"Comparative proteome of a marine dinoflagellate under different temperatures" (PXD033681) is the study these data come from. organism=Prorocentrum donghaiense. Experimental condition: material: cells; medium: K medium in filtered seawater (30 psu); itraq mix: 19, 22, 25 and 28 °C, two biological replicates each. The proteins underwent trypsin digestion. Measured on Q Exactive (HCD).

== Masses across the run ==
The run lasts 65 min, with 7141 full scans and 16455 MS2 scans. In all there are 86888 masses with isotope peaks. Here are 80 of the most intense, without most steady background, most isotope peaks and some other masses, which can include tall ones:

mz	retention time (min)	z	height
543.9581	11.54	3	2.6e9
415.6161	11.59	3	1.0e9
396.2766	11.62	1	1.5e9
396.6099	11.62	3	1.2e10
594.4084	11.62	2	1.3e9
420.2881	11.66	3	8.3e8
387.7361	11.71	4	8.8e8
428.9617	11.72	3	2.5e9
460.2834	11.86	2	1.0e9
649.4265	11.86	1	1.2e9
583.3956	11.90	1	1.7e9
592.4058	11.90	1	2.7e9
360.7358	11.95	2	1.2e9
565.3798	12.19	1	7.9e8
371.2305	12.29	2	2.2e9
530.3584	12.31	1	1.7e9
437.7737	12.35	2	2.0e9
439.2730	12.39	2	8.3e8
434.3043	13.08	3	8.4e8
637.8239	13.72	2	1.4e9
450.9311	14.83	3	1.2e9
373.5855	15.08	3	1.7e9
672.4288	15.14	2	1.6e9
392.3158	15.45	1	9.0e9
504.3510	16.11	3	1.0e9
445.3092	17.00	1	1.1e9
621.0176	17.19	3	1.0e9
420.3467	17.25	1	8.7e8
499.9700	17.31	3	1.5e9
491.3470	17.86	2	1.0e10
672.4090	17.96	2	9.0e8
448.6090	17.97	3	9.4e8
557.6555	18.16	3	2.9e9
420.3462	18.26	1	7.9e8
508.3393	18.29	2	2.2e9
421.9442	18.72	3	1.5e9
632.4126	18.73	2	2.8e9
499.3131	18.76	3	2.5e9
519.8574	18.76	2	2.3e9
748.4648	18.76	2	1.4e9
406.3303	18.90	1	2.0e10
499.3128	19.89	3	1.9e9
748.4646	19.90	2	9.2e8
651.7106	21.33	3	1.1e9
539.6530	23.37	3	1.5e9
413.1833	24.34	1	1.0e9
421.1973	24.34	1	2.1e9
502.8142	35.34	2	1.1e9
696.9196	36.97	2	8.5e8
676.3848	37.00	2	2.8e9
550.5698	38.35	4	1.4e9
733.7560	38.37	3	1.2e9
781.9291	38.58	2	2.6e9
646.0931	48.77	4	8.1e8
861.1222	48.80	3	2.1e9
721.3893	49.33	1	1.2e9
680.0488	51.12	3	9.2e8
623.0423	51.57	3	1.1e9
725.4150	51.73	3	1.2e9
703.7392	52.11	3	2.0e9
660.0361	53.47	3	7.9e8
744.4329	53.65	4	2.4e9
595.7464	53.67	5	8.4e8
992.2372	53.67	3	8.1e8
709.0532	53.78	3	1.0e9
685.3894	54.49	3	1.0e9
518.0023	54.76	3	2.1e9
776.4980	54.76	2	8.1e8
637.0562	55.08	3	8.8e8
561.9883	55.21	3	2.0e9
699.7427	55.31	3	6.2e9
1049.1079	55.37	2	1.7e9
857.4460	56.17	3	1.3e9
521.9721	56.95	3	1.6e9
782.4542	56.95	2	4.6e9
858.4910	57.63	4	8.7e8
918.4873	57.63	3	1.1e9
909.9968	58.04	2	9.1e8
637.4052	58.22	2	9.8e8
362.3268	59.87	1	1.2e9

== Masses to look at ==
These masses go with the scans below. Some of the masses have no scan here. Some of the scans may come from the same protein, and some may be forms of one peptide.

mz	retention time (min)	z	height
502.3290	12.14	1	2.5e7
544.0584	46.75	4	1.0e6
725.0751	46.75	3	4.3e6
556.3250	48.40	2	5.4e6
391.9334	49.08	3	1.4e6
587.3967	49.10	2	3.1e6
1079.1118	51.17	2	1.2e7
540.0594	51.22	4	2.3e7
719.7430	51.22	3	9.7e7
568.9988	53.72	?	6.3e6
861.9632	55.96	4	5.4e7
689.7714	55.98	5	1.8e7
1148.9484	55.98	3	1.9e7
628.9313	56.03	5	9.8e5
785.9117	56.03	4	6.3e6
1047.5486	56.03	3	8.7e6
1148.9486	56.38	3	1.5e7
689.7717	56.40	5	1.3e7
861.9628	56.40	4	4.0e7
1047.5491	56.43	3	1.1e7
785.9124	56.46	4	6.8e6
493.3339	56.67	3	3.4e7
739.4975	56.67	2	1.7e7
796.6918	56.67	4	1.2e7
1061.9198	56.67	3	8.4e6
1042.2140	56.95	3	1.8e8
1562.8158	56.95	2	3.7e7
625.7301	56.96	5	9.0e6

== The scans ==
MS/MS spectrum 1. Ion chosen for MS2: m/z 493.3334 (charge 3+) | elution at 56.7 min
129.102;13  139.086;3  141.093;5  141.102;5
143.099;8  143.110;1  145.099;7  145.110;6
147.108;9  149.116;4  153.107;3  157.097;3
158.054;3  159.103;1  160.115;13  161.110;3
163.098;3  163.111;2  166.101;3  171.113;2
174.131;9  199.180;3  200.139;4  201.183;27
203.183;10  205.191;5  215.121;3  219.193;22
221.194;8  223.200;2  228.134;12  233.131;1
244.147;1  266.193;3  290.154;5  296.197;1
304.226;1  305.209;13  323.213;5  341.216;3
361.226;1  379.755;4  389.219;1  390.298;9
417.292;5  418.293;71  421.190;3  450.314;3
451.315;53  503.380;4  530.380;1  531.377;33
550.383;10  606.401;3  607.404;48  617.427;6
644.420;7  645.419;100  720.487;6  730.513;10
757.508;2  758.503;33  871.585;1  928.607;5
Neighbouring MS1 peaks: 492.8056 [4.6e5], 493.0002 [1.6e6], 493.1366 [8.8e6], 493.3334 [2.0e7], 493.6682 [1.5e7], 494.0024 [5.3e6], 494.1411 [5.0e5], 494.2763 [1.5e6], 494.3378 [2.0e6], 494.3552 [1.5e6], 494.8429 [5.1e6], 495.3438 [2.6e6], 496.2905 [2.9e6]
Leading candidate: [+304.2054]-LINLLGVK[+304.2054]
Reliability: 99%
Alternative assignments: none
Source protein: Tr-type G domain-containing protein (PCOR1329_LOCUS42664, A0ABN9TWG1, Prorocentrum cordatum)
Peaks accounted for: internal-GV-CO 129.102 | internal-GV 157.097 | internal-LG 171.113 | internal-IN-CO 200.139 | internal-IN 228.134 | tag ion 305.209 | internal-INL 341.216 | a1 390.298 | y5^2+ 417.292 | b1 418.293 | y1 451.315 | a2 503.380 | b2 531.377 | y2 550.383 | y3 607.404 | a3 617.427 | b3 645.419 | y4 720.487 | a4 730.513 | b4 758.503 | b5 871.585 | b6 928.607

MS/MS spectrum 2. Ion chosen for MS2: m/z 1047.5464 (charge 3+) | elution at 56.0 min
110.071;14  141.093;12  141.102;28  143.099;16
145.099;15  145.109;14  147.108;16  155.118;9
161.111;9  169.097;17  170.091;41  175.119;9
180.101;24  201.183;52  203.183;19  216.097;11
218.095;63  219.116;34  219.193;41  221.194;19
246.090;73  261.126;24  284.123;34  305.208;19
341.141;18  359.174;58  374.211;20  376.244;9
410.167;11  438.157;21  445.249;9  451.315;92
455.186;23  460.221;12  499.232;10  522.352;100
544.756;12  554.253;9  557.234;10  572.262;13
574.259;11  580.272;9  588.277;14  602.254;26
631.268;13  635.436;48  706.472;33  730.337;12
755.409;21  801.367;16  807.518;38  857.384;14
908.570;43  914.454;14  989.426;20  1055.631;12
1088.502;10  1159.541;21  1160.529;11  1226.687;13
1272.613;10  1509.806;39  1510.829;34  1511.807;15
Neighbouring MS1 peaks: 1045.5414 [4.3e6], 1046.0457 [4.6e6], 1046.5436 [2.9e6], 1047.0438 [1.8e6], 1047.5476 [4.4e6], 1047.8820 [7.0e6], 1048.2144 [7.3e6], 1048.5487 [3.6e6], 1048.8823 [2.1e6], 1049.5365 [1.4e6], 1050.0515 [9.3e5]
Leading candidate: NMITGASQADVALIM[+15.9949]VPADGNFTTAIAK[+304.2054]
Reliability: 99%
Alternative assignments: none
Source protein: Tr-type G domain-containing protein (PCOR1329_LOCUS42664, A0ABN9TWG1, Prorocentrum cordatum)
Peaks accounted for: internal-PA-CO 141.102 | internal-PA 169.097 | internal-SQ 216.097 | a2 218.095 | b2 246.090 | internal-IM[+15.9949] 261.126 | internal-PAD 284.123 | tag ion 305.208 | internal-PADG 341.141 | b3 359.174 | y1 451.315 | internal-PADGN 455.186 | b4 460.221 | b5-H2O 499.232 | y2 522.352 | b6 588.277 | internal-PADGNF 602.254 | y3 635.436 | y4 706.472 | y12^2+ 755.409 | y5 807.518 | b9-NH3 857.384 | y6 908.570 | b10 989.426 | y7 1055.631 | b11 1088.502 | b12 1159.541 | y9 1226.687 | b13 1272.613 | y12 1509.806

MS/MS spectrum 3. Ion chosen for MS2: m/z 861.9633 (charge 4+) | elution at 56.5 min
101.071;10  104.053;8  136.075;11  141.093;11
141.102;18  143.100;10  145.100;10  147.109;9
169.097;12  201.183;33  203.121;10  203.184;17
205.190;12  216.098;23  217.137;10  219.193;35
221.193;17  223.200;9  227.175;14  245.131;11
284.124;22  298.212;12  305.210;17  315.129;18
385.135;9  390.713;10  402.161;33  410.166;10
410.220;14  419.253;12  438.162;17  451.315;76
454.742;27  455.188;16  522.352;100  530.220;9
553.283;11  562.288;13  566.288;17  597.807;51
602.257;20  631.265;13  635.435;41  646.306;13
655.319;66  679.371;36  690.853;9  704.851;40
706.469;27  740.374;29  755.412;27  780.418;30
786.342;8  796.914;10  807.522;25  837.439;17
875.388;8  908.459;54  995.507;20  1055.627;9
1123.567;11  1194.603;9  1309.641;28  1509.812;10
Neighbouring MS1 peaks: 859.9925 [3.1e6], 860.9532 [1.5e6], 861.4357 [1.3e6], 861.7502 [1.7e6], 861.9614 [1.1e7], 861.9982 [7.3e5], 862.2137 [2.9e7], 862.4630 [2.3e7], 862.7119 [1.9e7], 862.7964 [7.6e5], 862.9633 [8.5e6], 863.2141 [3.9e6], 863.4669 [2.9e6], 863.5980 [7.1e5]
Compared with scan 2, the neutral mass is about 304.21 Da heavier. Recurring here: scan 2's y1, y2, y3, y4, y5, y7, y12 and y12^2+.
Leading candidate: [+304.2054]-NM[+15.9949]ITGASQADVALIMVPADGNFTTAIAK[+304.2054]
Reliability: 99%
Alternative assignments: none
Source protein: Tr-type G domain-containing protein (PCOR1329_LOCUS42664, A0ABN9TWG1, Prorocentrum cordatum)
Peaks accounted for: Q immonium 101.071 | M immonium 104.053 | internal-GAS 216.098 | internal-PAD 284.124 | internal-ALI 298.212 | tag ion 305.210 | internal-QAD 315.129 | internal-SQAD 402.161 | b1 419.253 | y1 451.315 | internal-PADGN 455.188 | y2 522.352 | b2 566.288 | internal-PADGNF 602.257 | y3 635.435 | b3 679.371 | y4 706.469 | y12^2+ 755.412 | b4 780.418 | y5 807.522 | b5 837.439 | b7 995.507 | y7 1055.627 | b8 1123.567 | b9 1194.603 | y12 1509.812

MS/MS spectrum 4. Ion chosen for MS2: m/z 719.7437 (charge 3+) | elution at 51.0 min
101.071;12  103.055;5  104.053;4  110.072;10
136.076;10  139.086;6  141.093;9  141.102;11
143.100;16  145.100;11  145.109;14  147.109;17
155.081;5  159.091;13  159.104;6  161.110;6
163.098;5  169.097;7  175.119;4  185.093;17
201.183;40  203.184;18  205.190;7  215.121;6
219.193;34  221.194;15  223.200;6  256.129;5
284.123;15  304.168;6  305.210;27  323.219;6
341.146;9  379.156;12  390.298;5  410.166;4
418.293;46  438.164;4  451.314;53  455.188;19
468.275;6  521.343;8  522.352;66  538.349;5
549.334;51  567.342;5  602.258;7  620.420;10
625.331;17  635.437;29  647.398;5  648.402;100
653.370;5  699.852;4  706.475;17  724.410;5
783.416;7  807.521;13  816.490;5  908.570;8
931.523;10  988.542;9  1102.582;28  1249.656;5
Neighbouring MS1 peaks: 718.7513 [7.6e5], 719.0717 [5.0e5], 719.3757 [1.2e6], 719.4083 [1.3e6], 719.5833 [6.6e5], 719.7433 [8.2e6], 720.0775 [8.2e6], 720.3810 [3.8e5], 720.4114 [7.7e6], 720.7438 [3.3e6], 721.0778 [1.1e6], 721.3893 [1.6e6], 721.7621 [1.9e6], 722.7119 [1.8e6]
Against scan 2, this peptide measures about 983.41 Da lighter. Shared peaks include that scan's y1, y2, y3, y4, y5 and y6.
Leading candidate: [+304.2054]-IMVPADGNFTTAIAK[+304.2054]
Reliability: 99%
Alternative assignments: none
Source protein: Tr-type G domain-containing protein (PCOR1329_LOCUS42664, A0ABN9TWG1, Prorocentrum cordatum)
Peaks accounted for: M immonium 104.053 | internal-PA-CO 141.102 | internal-PA 169.097 | internal-PAD 284.123 | tag ion 305.210 | internal-PADG 341.146 | a1 390.298 | b1 418.293 | y1 451.314 | internal-PADGN 455.188 | a2 521.343 | y2 522.352 | b2 549.334 | internal-PADGNF 602.258 | y3 635.437 | b3 648.402 | y4 706.475 | y5 807.521 | b5 816.490 | y6 908.570 | b6 931.523 | b7 988.542 | b8 1102.582 | b9 1249.656

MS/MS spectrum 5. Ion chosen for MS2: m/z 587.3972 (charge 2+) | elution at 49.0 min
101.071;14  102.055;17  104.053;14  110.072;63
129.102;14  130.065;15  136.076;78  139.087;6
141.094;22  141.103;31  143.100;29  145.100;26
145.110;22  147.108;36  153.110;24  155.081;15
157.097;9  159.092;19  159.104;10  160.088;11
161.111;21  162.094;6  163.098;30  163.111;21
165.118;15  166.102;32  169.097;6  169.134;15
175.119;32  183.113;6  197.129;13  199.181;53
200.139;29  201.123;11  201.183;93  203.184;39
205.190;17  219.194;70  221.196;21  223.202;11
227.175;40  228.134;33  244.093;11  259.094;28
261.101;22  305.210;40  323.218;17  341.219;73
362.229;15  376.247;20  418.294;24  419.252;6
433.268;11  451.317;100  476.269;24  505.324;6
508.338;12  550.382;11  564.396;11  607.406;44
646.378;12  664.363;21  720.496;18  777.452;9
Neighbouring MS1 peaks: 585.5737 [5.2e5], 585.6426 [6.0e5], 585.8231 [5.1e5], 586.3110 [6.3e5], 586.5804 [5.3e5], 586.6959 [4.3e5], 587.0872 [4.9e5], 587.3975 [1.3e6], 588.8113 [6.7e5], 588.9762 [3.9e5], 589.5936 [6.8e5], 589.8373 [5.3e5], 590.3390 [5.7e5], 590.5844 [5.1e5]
Relative to scan 1, the neutral mass is about 304.20 Da lighter. Shared peaks include scan 1's y1, y2, y3 and y4. Moved by the same mass: that scan's b2 to 227.175, b3 to 341.219.
Leading candidate: LINLLGVK[+304.2054]
Reliability: 99%
Alternative assignments: none
Source protein: Tr-type G domain-containing protein (PCOR1329_LOCUS42664, A0ABN9TWG1, Prorocentrum cordatum)
Peaks accounted for: a2 199.181 | b2 227.175 | tag ion 305.210 | b3 341.219 | y1 451.317 | y2 550.382 | y3 607.406 | y4 720.496

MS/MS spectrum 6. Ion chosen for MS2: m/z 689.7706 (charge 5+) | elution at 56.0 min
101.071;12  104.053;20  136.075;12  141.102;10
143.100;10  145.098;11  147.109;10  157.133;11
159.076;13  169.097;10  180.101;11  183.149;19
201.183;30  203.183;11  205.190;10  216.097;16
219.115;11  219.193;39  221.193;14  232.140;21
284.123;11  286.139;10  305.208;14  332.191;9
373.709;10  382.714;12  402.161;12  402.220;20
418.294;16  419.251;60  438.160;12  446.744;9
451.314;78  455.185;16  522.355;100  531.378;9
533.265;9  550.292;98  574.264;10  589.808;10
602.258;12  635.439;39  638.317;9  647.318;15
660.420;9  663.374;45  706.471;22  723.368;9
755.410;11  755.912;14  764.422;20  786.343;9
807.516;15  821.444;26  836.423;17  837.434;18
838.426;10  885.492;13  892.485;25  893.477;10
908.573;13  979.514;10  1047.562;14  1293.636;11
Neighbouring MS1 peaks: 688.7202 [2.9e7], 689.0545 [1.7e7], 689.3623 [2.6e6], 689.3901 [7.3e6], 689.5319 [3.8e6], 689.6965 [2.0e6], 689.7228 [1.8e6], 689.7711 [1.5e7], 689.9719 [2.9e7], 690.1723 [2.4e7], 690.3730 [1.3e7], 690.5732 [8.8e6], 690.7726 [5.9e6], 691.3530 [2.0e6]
The same neutral mass as scan 3, in a different charge state and at about the same time. A modification may sit on another residue here, which would move the fragments between the two sites. The peaks in common include that scan's b1, y1, y2, y3, y4, y5 and y12^2+.
Leading candidate: [+304.2054]-NMITGASQADVALIM[+15.9949]VPADGNFTTAIAK[+304.2054]
Reliability: 99%
Alternative assignments: none
Source protein: Tr-type G domain-containing protein (PCOR1329_LOCUS42664, A0ABN9TWG1, Prorocentrum cordatum)
Peaks accounted for: Q immonium 101.071 | M immonium 104.053 | internal-PA-CO 141.102 | internal-TG 159.076 | internal-PA 169.097 | internal-SQ 216.097 | internal-PAD 284.123 | internal-ADV 286.139 | tag ion 305.208 | internal-SQAD 402.161 | b1 419.251 | y1 451.314 | internal-PADGN 455.185 | y2 522.355 | b2-NH3 533.265 | b2 550.292 | y3 635.439 | b3 663.374 | y4 706.471 | y12^2+ 755.410 | y12^2+ iso1 755.912 | b4 764.422 | y5 807.516 | b5 821.444 | b6 892.485 | y6 908.573 | b7 979.514 | b10 1293.636

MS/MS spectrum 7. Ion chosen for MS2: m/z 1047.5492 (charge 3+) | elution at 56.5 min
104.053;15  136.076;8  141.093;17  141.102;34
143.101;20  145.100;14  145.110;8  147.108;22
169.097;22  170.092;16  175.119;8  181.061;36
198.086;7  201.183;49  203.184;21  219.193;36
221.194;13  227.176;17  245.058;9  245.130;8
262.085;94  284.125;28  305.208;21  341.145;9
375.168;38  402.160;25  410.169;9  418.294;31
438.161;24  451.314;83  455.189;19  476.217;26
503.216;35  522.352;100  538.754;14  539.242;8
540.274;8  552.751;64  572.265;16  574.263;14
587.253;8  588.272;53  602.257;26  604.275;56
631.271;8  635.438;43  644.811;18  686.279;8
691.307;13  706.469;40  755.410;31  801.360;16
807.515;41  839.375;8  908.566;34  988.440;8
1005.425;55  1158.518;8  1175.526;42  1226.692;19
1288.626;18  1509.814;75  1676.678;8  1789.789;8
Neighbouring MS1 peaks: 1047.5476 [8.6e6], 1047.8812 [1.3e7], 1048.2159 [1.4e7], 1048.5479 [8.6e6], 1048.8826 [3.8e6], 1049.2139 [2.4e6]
Same precursor as scan 2 and at about the same time. A modification may sit on another residue here, which would move the fragments between the two sites. Recurring here: scan 2's y2, y3, y4, y5, y6, y9, y12 and y12^2+.
Leading candidate: NM[+15.9949]ITGASQADVALIMVPADGNFTTAIAK[+304.2054]
Reliability: 99%
Alternative assignments: none
Source protein: Tr-type G domain-containing protein (PCOR1329_LOCUS42664, A0ABN9TWG1, Prorocentrum cordatum)
Peaks accounted for: M immonium 104.053 | internal-PA-CO 141.102 | internal-PA 169.097 | b2-CH4SO 198.086 | internal-LI 227.176 | b2-NH3 245.058 | internal-IM 245.130 | b2 262.085 | internal-PAD 284.125 | tag ion 305.208 | internal-PADG 341.145 | b3 375.168 | internal-SQAD 402.160 | y1 451.314 | internal-PADGN 455.189 | b4 476.217 | y2 522.352 | b6-CH4SO 540.274 | b6-NH3 587.253 | internal-PADGNF 602.257 | b6 604.275 | y3 635.438 | b7 691.307 | y4 706.469 | y12^2+ 755.410 | b8-H2O 801.360 | y5 807.515 | y6 908.566 | b10 1005.425 | b12-NH3 1158.518 | b12 1175.526 | y9 1226.692 | b13 1288.626 | y12 1509.814

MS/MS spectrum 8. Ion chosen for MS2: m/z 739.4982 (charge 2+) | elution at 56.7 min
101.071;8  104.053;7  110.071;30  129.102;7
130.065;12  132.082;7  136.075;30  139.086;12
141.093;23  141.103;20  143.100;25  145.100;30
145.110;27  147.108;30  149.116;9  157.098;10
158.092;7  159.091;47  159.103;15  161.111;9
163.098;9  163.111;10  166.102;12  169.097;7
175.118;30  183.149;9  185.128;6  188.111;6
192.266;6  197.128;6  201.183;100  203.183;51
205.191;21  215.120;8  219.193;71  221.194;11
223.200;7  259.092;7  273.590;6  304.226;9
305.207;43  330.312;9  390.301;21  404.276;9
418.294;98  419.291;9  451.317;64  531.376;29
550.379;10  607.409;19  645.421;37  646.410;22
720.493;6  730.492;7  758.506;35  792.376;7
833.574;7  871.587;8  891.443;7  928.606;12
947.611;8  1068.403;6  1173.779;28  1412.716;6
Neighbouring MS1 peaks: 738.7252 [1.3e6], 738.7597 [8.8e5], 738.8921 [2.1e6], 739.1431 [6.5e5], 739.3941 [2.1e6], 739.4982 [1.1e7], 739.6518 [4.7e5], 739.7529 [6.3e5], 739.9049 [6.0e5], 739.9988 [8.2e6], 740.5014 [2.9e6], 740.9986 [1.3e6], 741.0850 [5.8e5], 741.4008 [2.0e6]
The same neutral mass as scan 1, at another charge and at about the same time. Recurring here: scan 1's b3, b4, b5, b6, y1, y2, y3 and y4.
Leading candidate: [+304.2054]-LINLLGVK[+304.2054]
Reliability: 99%
Alternative assignments: none
Source protein: Tr-type G domain-containing protein (PCOR1329_LOCUS42664, A0ABN9TWG1, Prorocentrum cordatum)
Peaks accounted for: a1 390.301 | b1 418.294 | y1 451.317 | b2 531.376 | y2 550.379 | y3 607.409 | b3 645.421 | y4 720.493 | prec-H2O^2+ 730.492 | b4 758.506 | y5 833.574 | b5 871.587 | b6 928.606 | y6 947.611

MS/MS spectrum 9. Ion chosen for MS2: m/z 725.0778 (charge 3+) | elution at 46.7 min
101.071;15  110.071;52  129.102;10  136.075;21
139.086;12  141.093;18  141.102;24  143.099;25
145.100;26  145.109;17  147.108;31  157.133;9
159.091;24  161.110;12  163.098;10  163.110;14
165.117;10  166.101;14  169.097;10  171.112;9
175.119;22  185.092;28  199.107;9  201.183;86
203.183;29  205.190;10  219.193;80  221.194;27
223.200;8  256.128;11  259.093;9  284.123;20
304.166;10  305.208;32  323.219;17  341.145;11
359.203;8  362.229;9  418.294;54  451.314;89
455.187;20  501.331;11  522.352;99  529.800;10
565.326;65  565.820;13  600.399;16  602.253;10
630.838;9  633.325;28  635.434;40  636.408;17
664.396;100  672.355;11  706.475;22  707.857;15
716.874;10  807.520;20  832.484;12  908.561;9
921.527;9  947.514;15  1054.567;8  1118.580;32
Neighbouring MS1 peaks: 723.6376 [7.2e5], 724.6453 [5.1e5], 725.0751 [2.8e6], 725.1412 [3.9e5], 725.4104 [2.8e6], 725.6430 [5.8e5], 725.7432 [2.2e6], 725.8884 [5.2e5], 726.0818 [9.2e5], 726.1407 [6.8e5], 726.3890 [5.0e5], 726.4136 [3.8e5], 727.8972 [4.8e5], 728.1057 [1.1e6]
Against scan 4, the neutral mass is about 16.00 Da heavier. Shared peaks include that scan's b1, y1, y2, y3, y4, y5 and y6. Shifted by that mass: scan 4's b2 to 565.326, b3 to 664.396, b5 to 832.484, b6 to 947.514, b8 to 1118.580.
Leading candidate: [+304.2054]-IM[+15.9949]VPADGNFTTAIAK[+304.2054]
Reliability: 99%
Alternative assignments: none
Source protein: Tr-type G domain-containing protein (PCOR1329_LOCUS42664, A0ABN9TWG1, Prorocentrum cordatum)
Peaks accounted for: internal-PAD 284.123 | tag ion 305.208 | internal-PADG 341.145 | b1 418.294 | y1 451.314 | internal-PADGN 455.187 | b2-CH4SO 501.331 | y2 522.352 | b2 565.326 | b3-CH4SO 600.399 | internal-PADGNF 602.253 | y3 635.434 | a3 636.408 | b3 664.396 | y4 706.475 | y5 807.520 | b5 832.484 | y6 908.561 | b6 947.514 | b8 1118.580

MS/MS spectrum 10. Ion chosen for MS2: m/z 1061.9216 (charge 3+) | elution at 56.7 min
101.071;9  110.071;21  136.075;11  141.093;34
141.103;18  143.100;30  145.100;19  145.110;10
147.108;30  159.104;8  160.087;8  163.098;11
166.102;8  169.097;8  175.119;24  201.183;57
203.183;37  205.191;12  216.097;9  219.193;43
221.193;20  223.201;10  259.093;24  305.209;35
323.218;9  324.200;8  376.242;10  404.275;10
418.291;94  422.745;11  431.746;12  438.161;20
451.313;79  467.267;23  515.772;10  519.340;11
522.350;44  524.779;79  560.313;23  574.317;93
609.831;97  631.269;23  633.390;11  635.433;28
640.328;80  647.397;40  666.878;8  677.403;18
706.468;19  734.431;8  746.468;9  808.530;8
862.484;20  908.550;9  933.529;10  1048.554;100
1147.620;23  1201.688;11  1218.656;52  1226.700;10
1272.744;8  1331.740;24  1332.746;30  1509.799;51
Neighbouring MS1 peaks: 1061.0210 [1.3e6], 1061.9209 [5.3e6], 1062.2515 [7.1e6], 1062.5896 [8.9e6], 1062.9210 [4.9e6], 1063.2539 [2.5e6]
Against scan 4, this peptide measures about 1026.53 Da heavier. The peaks in common include that scan's b1, y1, y2, y3, y4 and y6.
Leading candidate: [+304.2054]-ITGASQADVALIMVPADGNFTTAIAK[+304.2054]
Reliability: 99%
Alternative assignments: none
Source protein: Tr-type G domain-containing protein (PCOR1329_LOCUS42664, A0ABN9TWG1, Prorocentrum cordatum)
Peaks accounted for: Q immonium 101.071 | internal-GAS 216.097 | tag ion 305.209 | b1 418.291 | y1 451.313 | b2 519.340 | y2 522.350 | y3 635.433 | b4 647.397 | y4 706.468 | b5 734.431 | b6 862.484 | y6 908.550 | b7 933.529 | b8 1048.554 | b9 1147.620 | b10 1218.656 | y9 1226.700 | b11 1331.740 | b11 iso1 1332.746 | y12 1509.799

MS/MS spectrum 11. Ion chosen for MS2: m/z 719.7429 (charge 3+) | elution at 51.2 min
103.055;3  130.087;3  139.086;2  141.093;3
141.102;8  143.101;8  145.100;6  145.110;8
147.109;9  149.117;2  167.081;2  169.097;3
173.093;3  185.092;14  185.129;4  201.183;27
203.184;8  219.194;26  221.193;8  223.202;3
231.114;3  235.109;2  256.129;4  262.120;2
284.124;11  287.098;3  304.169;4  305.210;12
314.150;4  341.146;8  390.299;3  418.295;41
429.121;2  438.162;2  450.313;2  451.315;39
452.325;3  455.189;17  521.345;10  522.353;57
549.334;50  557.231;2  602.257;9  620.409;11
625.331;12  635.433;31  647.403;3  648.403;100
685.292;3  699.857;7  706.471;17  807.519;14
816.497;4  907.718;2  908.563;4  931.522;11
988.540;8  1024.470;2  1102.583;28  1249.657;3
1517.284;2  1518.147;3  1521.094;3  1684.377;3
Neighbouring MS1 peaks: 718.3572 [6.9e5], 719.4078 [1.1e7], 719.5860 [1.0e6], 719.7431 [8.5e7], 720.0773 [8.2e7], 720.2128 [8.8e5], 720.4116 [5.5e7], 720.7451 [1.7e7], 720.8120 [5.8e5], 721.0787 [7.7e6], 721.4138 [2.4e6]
Same precursor as scan 4 and at about the same time. Shared peaks include that scan's b8, b9, y1, y2, y3, y4, y5 and y6.
Leading candidate: [+304.2054]-IMVPADGNFTTAIAK[+304.2054]
Reliability: 99%
Alternative assignments: none
Source protein: Tr-type G domain-containing protein (PCOR1329_LOCUS42664, A0ABN9TWG1, Prorocentrum cordatum)
Peaks accounted for: internal-PA-CO 141.102 | internal-PA 169.097 | internal-TA 173.093 | internal-AI 185.129 | internal-MV 231.114 | internal-PAD 284.124 | internal-DGN 287.098 | tag ion 305.210 | internal-PADG 341.146 | a1 390.299 | b1 418.295 | y1 451.315 | internal-PADGN 455.189 | a2 521.345 | y2 522.353 | b2 549.334 | internal-PADGNF 602.257 | a3 620.409 | y3 635.433 | b3 648.403 | y4 706.471 | y5 807.519 | b5 816.497 | y6 908.563 | b6 931.522 | b7 988.540 | b8 1102.583 | b9 1249.657

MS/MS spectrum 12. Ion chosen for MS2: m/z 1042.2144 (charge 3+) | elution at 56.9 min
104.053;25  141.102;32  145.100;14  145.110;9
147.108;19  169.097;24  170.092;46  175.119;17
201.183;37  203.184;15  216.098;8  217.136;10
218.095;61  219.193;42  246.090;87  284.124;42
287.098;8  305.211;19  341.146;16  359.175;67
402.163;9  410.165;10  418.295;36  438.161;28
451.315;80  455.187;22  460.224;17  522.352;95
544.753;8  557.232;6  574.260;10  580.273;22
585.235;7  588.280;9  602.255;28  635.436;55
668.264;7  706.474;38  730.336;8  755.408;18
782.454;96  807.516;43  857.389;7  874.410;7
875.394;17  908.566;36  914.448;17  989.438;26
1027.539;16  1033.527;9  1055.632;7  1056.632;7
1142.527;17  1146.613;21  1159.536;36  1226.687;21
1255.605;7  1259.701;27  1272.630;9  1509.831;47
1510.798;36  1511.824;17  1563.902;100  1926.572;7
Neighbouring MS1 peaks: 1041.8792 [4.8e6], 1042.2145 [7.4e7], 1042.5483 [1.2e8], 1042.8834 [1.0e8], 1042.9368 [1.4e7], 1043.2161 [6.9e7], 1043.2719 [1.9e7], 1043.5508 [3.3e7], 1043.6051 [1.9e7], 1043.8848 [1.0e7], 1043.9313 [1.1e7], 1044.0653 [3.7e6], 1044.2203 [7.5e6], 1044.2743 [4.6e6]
Compared with scan 2, this peptide measures about 16.00 Da lighter. The peaks in common include scan 2's y3, y4, y5, y6, y7, y9, y12 and y12^2+.
Leading candidate: NMITGASQADVALIMVPADGNFTTAIAK[+304.2054]
Reliability: 99%
Alternative assignments: none
Source protein: Tr-type G domain-containing protein (PCOR1329_LOCUS42664, A0ABN9TWG1, Prorocentrum cordatum)
Peaks accounted for: M immonium 104.053 | internal-PA-CO 141.102 | internal-PA 169.097 | internal-SQ 216.098 | a2 218.095 | b2 246.090 | internal-PAD 284.124 | internal-DGN 287.098 | tag ion 305.211 | internal-PADG 341.146 | b3 359.175 | internal-SQAD 402.163 | y1 451.315 | internal-PADGN 455.187 | b4 460.224 | y2 522.352 | b6 588.280 | internal-PADGNF 602.255 | y3 635.436 | y4 706.474 | y12^2+ 755.408 | y5 807.516 | b9-NH3 857.389 | b9 874.410 | y6 908.566 | b10 989.438 | y7 1055.632 | y7 iso1 1056.632 | b12-NH3 1142.527 | b12 1159.536 | y9 1226.687 | b13-NH3 1255.605 | b13 1272.630 | y12 1509.831

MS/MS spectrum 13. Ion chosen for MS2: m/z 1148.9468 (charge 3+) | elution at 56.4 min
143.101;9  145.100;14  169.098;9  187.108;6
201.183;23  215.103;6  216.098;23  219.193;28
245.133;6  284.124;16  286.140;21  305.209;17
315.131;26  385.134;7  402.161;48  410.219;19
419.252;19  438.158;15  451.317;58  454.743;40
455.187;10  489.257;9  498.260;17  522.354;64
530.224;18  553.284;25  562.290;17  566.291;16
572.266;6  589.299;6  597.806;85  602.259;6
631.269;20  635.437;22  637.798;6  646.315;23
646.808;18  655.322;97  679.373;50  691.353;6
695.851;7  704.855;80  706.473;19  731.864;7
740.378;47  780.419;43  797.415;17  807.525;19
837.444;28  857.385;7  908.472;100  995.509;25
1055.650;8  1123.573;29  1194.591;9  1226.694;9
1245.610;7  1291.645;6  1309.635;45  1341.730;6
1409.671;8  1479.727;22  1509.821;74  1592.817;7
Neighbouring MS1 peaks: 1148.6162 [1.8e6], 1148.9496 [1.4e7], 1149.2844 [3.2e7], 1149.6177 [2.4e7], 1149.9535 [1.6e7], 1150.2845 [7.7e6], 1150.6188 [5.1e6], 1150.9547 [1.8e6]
Same neutral mass as scan 6, at another charge and at about the same time. A modification may sit on another residue here, which would move the fragments between the two sites. Shared peaks include that scan's b1, y1, y2, y3, y4 and y5.
Leading candidate: [+304.2054]-NM[+15.9949]ITGASQADVALIMVPADGNFTTAIAK[+304.2054]
Reliability: 99%
Alternative assignments: none
Source protein: Tr-type G domain-containing protein (PCOR1329_LOCUS42664, A0ABN9TWG1, Prorocentrum cordatum)
Peaks accounted for: internal-PA 169.098 | internal-DV-CO 187.108 | internal-DV 215.103 | internal-SQ 216.098 | internal-IM 245.133 | internal-PAD 284.124 | internal-ADV 286.140 | internal-QAD 315.131 | internal-SQAD 402.161 | b1 419.252 | y1 451.317 | internal-PADGN 455.187 | y2 522.354 | b2 566.291 | internal-PADGNF 602.259 | y3 635.437 | b3 679.373 | y4 706.473 | b4 780.419 | y5 807.525 | b5 837.444 | b6 908.472 | b7 995.509 | y7 1055.650 | b8 1123.573 | b9 1194.591 | y9 1226.694 | b10-H2O 1291.645 | b10 1309.635 | y10 1341.730 | b12 1479.727 | y12 1509.821 | b13 1592.817

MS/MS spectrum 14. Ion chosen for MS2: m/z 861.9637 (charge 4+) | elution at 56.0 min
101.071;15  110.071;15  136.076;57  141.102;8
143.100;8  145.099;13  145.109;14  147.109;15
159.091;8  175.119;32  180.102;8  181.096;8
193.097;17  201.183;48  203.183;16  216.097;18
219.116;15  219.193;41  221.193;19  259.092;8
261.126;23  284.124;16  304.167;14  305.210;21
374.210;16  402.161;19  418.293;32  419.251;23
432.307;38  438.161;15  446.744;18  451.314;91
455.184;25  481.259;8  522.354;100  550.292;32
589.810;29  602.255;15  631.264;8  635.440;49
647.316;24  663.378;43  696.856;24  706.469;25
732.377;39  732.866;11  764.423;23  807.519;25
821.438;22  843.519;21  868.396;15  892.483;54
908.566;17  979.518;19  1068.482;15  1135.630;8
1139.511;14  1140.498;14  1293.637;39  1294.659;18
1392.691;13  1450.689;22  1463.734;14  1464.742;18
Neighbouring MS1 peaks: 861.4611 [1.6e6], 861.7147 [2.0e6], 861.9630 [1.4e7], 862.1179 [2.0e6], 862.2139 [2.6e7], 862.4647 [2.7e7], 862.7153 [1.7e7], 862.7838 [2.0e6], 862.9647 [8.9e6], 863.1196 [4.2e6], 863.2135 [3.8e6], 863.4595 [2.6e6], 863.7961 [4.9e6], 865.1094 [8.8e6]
Same precursor as scan 3 and at about the same time. A modification may sit on another residue here, which would move the fragments between the two sites. Recurring here: that scan's b1, y1, y2, y3, y4 and y5.
Leading candidate: [+304.2054]-NMITGASQADVALIM[+15.9949]VPADGNFTTAIAK[+304.2054]
Reliability: 80%
Alternative assignments: [+304.2054]-NMITGASQADVALIMVLADGNFTTAIAK[+304.2054] (10%)
Source protein: Tr-type G domain-containing protein (PCOR1329_LOCUS42664, A0ABN9TWG1, Prorocentrum cordatum), if the peptide is right
Fragments explained for the first candidate: Q immonium 101.071 | internal-GAS 216.097 | internal-PAD 284.124 | tag ion 305.210 | internal-LIM[+15.9949] 374.210 | internal-SQAD 402.161 | b1 419.251 | y1 451.314 | internal-PADGN 455.184 | y2 522.354 | b2 550.292 | internal-PADGNF 602.255 | y3 635.440 | b3 663.378 | y4 706.469 | b4 764.423 | y5 807.519 | b5 821.438 | b6 892.483 | y6 908.566 | b7 979.518 | b10 1293.637 | b11 1392.691 | b12 1463.734 | b12 iso1 1464.742

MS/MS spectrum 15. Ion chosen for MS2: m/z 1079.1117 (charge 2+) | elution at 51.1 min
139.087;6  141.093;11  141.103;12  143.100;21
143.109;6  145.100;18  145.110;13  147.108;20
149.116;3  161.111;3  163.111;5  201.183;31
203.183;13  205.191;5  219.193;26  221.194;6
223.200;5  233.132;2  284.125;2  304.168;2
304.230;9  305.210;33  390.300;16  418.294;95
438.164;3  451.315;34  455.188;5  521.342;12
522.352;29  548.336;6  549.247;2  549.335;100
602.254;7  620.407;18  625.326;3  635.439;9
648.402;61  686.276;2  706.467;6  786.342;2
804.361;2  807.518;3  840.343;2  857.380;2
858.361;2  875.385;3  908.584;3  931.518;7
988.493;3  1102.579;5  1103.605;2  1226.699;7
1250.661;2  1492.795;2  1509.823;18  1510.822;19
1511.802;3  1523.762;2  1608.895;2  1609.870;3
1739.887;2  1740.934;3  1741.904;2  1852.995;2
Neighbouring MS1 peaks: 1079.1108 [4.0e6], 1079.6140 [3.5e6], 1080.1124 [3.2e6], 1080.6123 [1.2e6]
Same neutral mass as scan 4, at another charge and at about the same time. Shared peaks include scan 4's b3, b6, b8, y1, y2, y3, y4 and y5.
Leading candidate: [+304.2054]-IMVPADGNFTTAIAK[+304.2054]
Reliability: 99%
Alternative assignments: none
Source protein: Tr-type G domain-containing protein (PCOR1329_LOCUS42664, A0ABN9TWG1, Prorocentrum cordatum)
Peaks accounted for: internal-PAD 284.125 | tag ion 305.210 | a1 390.300 | b1 418.294 | y1 451.315 | internal-PADGN 455.188 | a2 521.342 | y2 522.352 | b2 549.335 | internal-PADGNF 602.254 | a3 620.407 | y3 635.439 | b3 648.402 | y4 706.467 | y5 807.518 | b6 931.518 | b8 1102.579 | y9 1226.699 | y12-NH3 1492.795 | y12 1509.823 | y12 iso1 1510.822 | y13 1608.895

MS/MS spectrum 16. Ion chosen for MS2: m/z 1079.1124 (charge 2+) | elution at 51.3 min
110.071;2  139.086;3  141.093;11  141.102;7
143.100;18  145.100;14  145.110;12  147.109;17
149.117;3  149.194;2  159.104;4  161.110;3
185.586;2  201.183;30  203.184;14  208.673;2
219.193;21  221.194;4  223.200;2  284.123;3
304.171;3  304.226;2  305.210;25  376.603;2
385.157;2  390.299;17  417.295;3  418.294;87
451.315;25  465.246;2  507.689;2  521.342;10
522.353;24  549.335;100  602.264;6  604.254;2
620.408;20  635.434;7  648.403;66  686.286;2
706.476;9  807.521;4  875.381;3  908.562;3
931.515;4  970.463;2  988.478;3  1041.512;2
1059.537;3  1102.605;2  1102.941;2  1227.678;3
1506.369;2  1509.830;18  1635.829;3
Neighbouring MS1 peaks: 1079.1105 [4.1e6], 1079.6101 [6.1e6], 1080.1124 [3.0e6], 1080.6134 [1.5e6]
Same neutral mass as scan 4, in a different charge state and at about the same time. Recurring here: that scan's b3, b6, y1, y2, y3, y4, y5 and y6.
Leading candidate: [+304.2054]-IMVPADGNFTTAIAK[+304.2054]
Reliability: 99%
Alternative assignments: none
Source protein: Tr-type G domain-containing protein (PCOR1329_LOCUS42664, A0ABN9TWG1, Prorocentrum cordatum)
Peaks accounted for: internal-PAD 284.123 | tag ion 305.210 | a1 390.299 | b1 418.294 | y1 451.315 | a2 521.342 | y2 522.353 | b2 549.335 | a3 620.408 | y3 635.434 | b3 648.403 | y4 706.476 | y5 807.521 | y6 908.562 | b6 931.515 | y12 1509.830

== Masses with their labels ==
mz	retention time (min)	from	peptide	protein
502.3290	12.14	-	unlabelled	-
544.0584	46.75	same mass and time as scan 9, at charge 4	[+304.2054]-IM[+15.9949]VPADGNFTTAIAK[+304.2054]	Tr-type G domain-containing protein (A0ABN9TWG1)
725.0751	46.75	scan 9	[+304.2054]-IM[+15.9949]VPADGNFTTAIAK[+304.2054]	Tr-type G domain-containing protein (A0ABN9TWG1)
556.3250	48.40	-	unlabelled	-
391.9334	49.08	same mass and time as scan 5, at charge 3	LINLLGVK[+304.2054]	Tr-type G domain-containing protein (A0ABN9TWG1)
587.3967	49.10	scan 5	LINLLGVK[+304.2054]	Tr-type G domain-containing protein (A0ABN9TWG1)
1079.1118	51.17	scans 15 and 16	[+304.2054]-IMVPADGNFTTAIAK[+304.2054]	Tr-type G domain-containing protein (A0ABN9TWG1)
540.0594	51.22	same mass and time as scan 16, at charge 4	[+304.2054]-IMVPADGNFTTAIAK[+304.2054]	Tr-type G domain-containing protein (A0ABN9TWG1)
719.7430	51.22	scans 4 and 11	[+304.2054]-IMVPADGNFTTAIAK[+304.2054]	Tr-type G domain-containing protein (A0ABN9TWG1)
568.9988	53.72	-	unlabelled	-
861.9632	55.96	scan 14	[+304.2054]-NMITGASQADVALIM[+15.9949]VPADGNFTTAIAK[+304.2054] (uncertain)	Tr-type G domain-containing protein (A0ABN9TWG1), if the peptide is right
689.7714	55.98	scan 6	[+304.2054]-NMITGASQADVALIM[+15.9949]VPADGNFTTAIAK[+304.2054]	Tr-type G domain-containing protein (A0ABN9TWG1)
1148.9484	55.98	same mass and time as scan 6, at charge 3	[+304.2054]-NMITGASQADVALIM[+15.9949]VPADGNFTTAIAK[+304.2054]	Tr-type G domain-containing protein (A0ABN9TWG1)
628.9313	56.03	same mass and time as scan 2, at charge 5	NMITGASQADVALIM[+15.9949]VPADGNFTTAIAK[+304.2054]	Tr-type G domain-containing protein (A0ABN9TWG1)
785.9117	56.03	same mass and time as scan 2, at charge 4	NMITGASQADVALIM[+15.9949]VPADGNFTTAIAK[+304.2054]	Tr-type G domain-containing protein (A0ABN9TWG1)
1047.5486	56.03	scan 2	NMITGASQADVALIM[+15.9949]VPADGNFTTAIAK[+304.2054]	Tr-type G domain-containing protein (A0ABN9TWG1)
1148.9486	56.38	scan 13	[+304.2054]-NM[+15.9949]ITGASQADVALIMVPADGNFTTAIAK[+304.2054]	Tr-type G domain-containing protein (A0ABN9TWG1)
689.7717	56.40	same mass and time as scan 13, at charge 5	[+304.2054]-NM[+15.9949]ITGASQADVALIMVPADGNFTTAIAK[+304.2054]	Tr-type G domain-containing protein (A0ABN9TWG1)
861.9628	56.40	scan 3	[+304.2054]-NM[+15.9949]ITGASQADVALIMVPADGNFTTAIAK[+304.2054]	Tr-type G domain-containing protein (A0ABN9TWG1)
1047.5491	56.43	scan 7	NM[+15.9949]ITGASQADVALIMVPADGNFTTAIAK[+304.2054]	Tr-type G domain-containing protein (A0ABN9TWG1)
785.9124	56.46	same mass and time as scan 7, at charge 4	NM[+15.9949]ITGASQADVALIMVPADGNFTTAIAK[+304.2054]	Tr-type G domain-containing protein (A0ABN9TWG1)
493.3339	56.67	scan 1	[+304.2054]-LINLLGVK[+304.2054]	Tr-type G domain-containing protein (A0ABN9TWG1)
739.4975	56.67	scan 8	[+304.2054]-LINLLGVK[+304.2054]	Tr-type G domain-containing protein (A0ABN9TWG1)
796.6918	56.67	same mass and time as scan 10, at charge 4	[+304.2054]-ITGASQADVALIMVPADGNFTTAIAK[+304.2054]	Tr-type G domain-containing protein (A0ABN9TWG1)
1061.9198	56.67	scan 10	[+304.2054]-ITGASQADVALIMVPADGNFTTAIAK[+304.2054]	Tr-type G domain-containing protein (A0ABN9TWG1)
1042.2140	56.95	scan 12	NMITGASQADVALIMVPADGNFTTAIAK[+304.2054]	Tr-type G domain-containing protein (A0ABN9TWG1)
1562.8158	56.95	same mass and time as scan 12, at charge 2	NMITGASQADVALIMVPADGNFTTAIAK[+304.2054]	Tr-type G domain-containing protein (A0ABN9TWG1)
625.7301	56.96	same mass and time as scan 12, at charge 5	NMITGASQADVALIMVPADGNFTTAIAK[+304.2054]	Tr-type G domain-containing protein (A0ABN9TWG1)

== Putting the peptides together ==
- Scans 1, 2, 3, 4, 5, 6, 7, 8, 9, 10, 11, 12, 13, 15 and 16: 4 peptides of Tr-type G domain-containing protein (PCOR1329_LOCUS42664, A0ABN9TWG1, Prorocentrum cordatum). These scans cover residues 588-615 and 633-640 of its 2461 residues. Scan 14 may belong here too.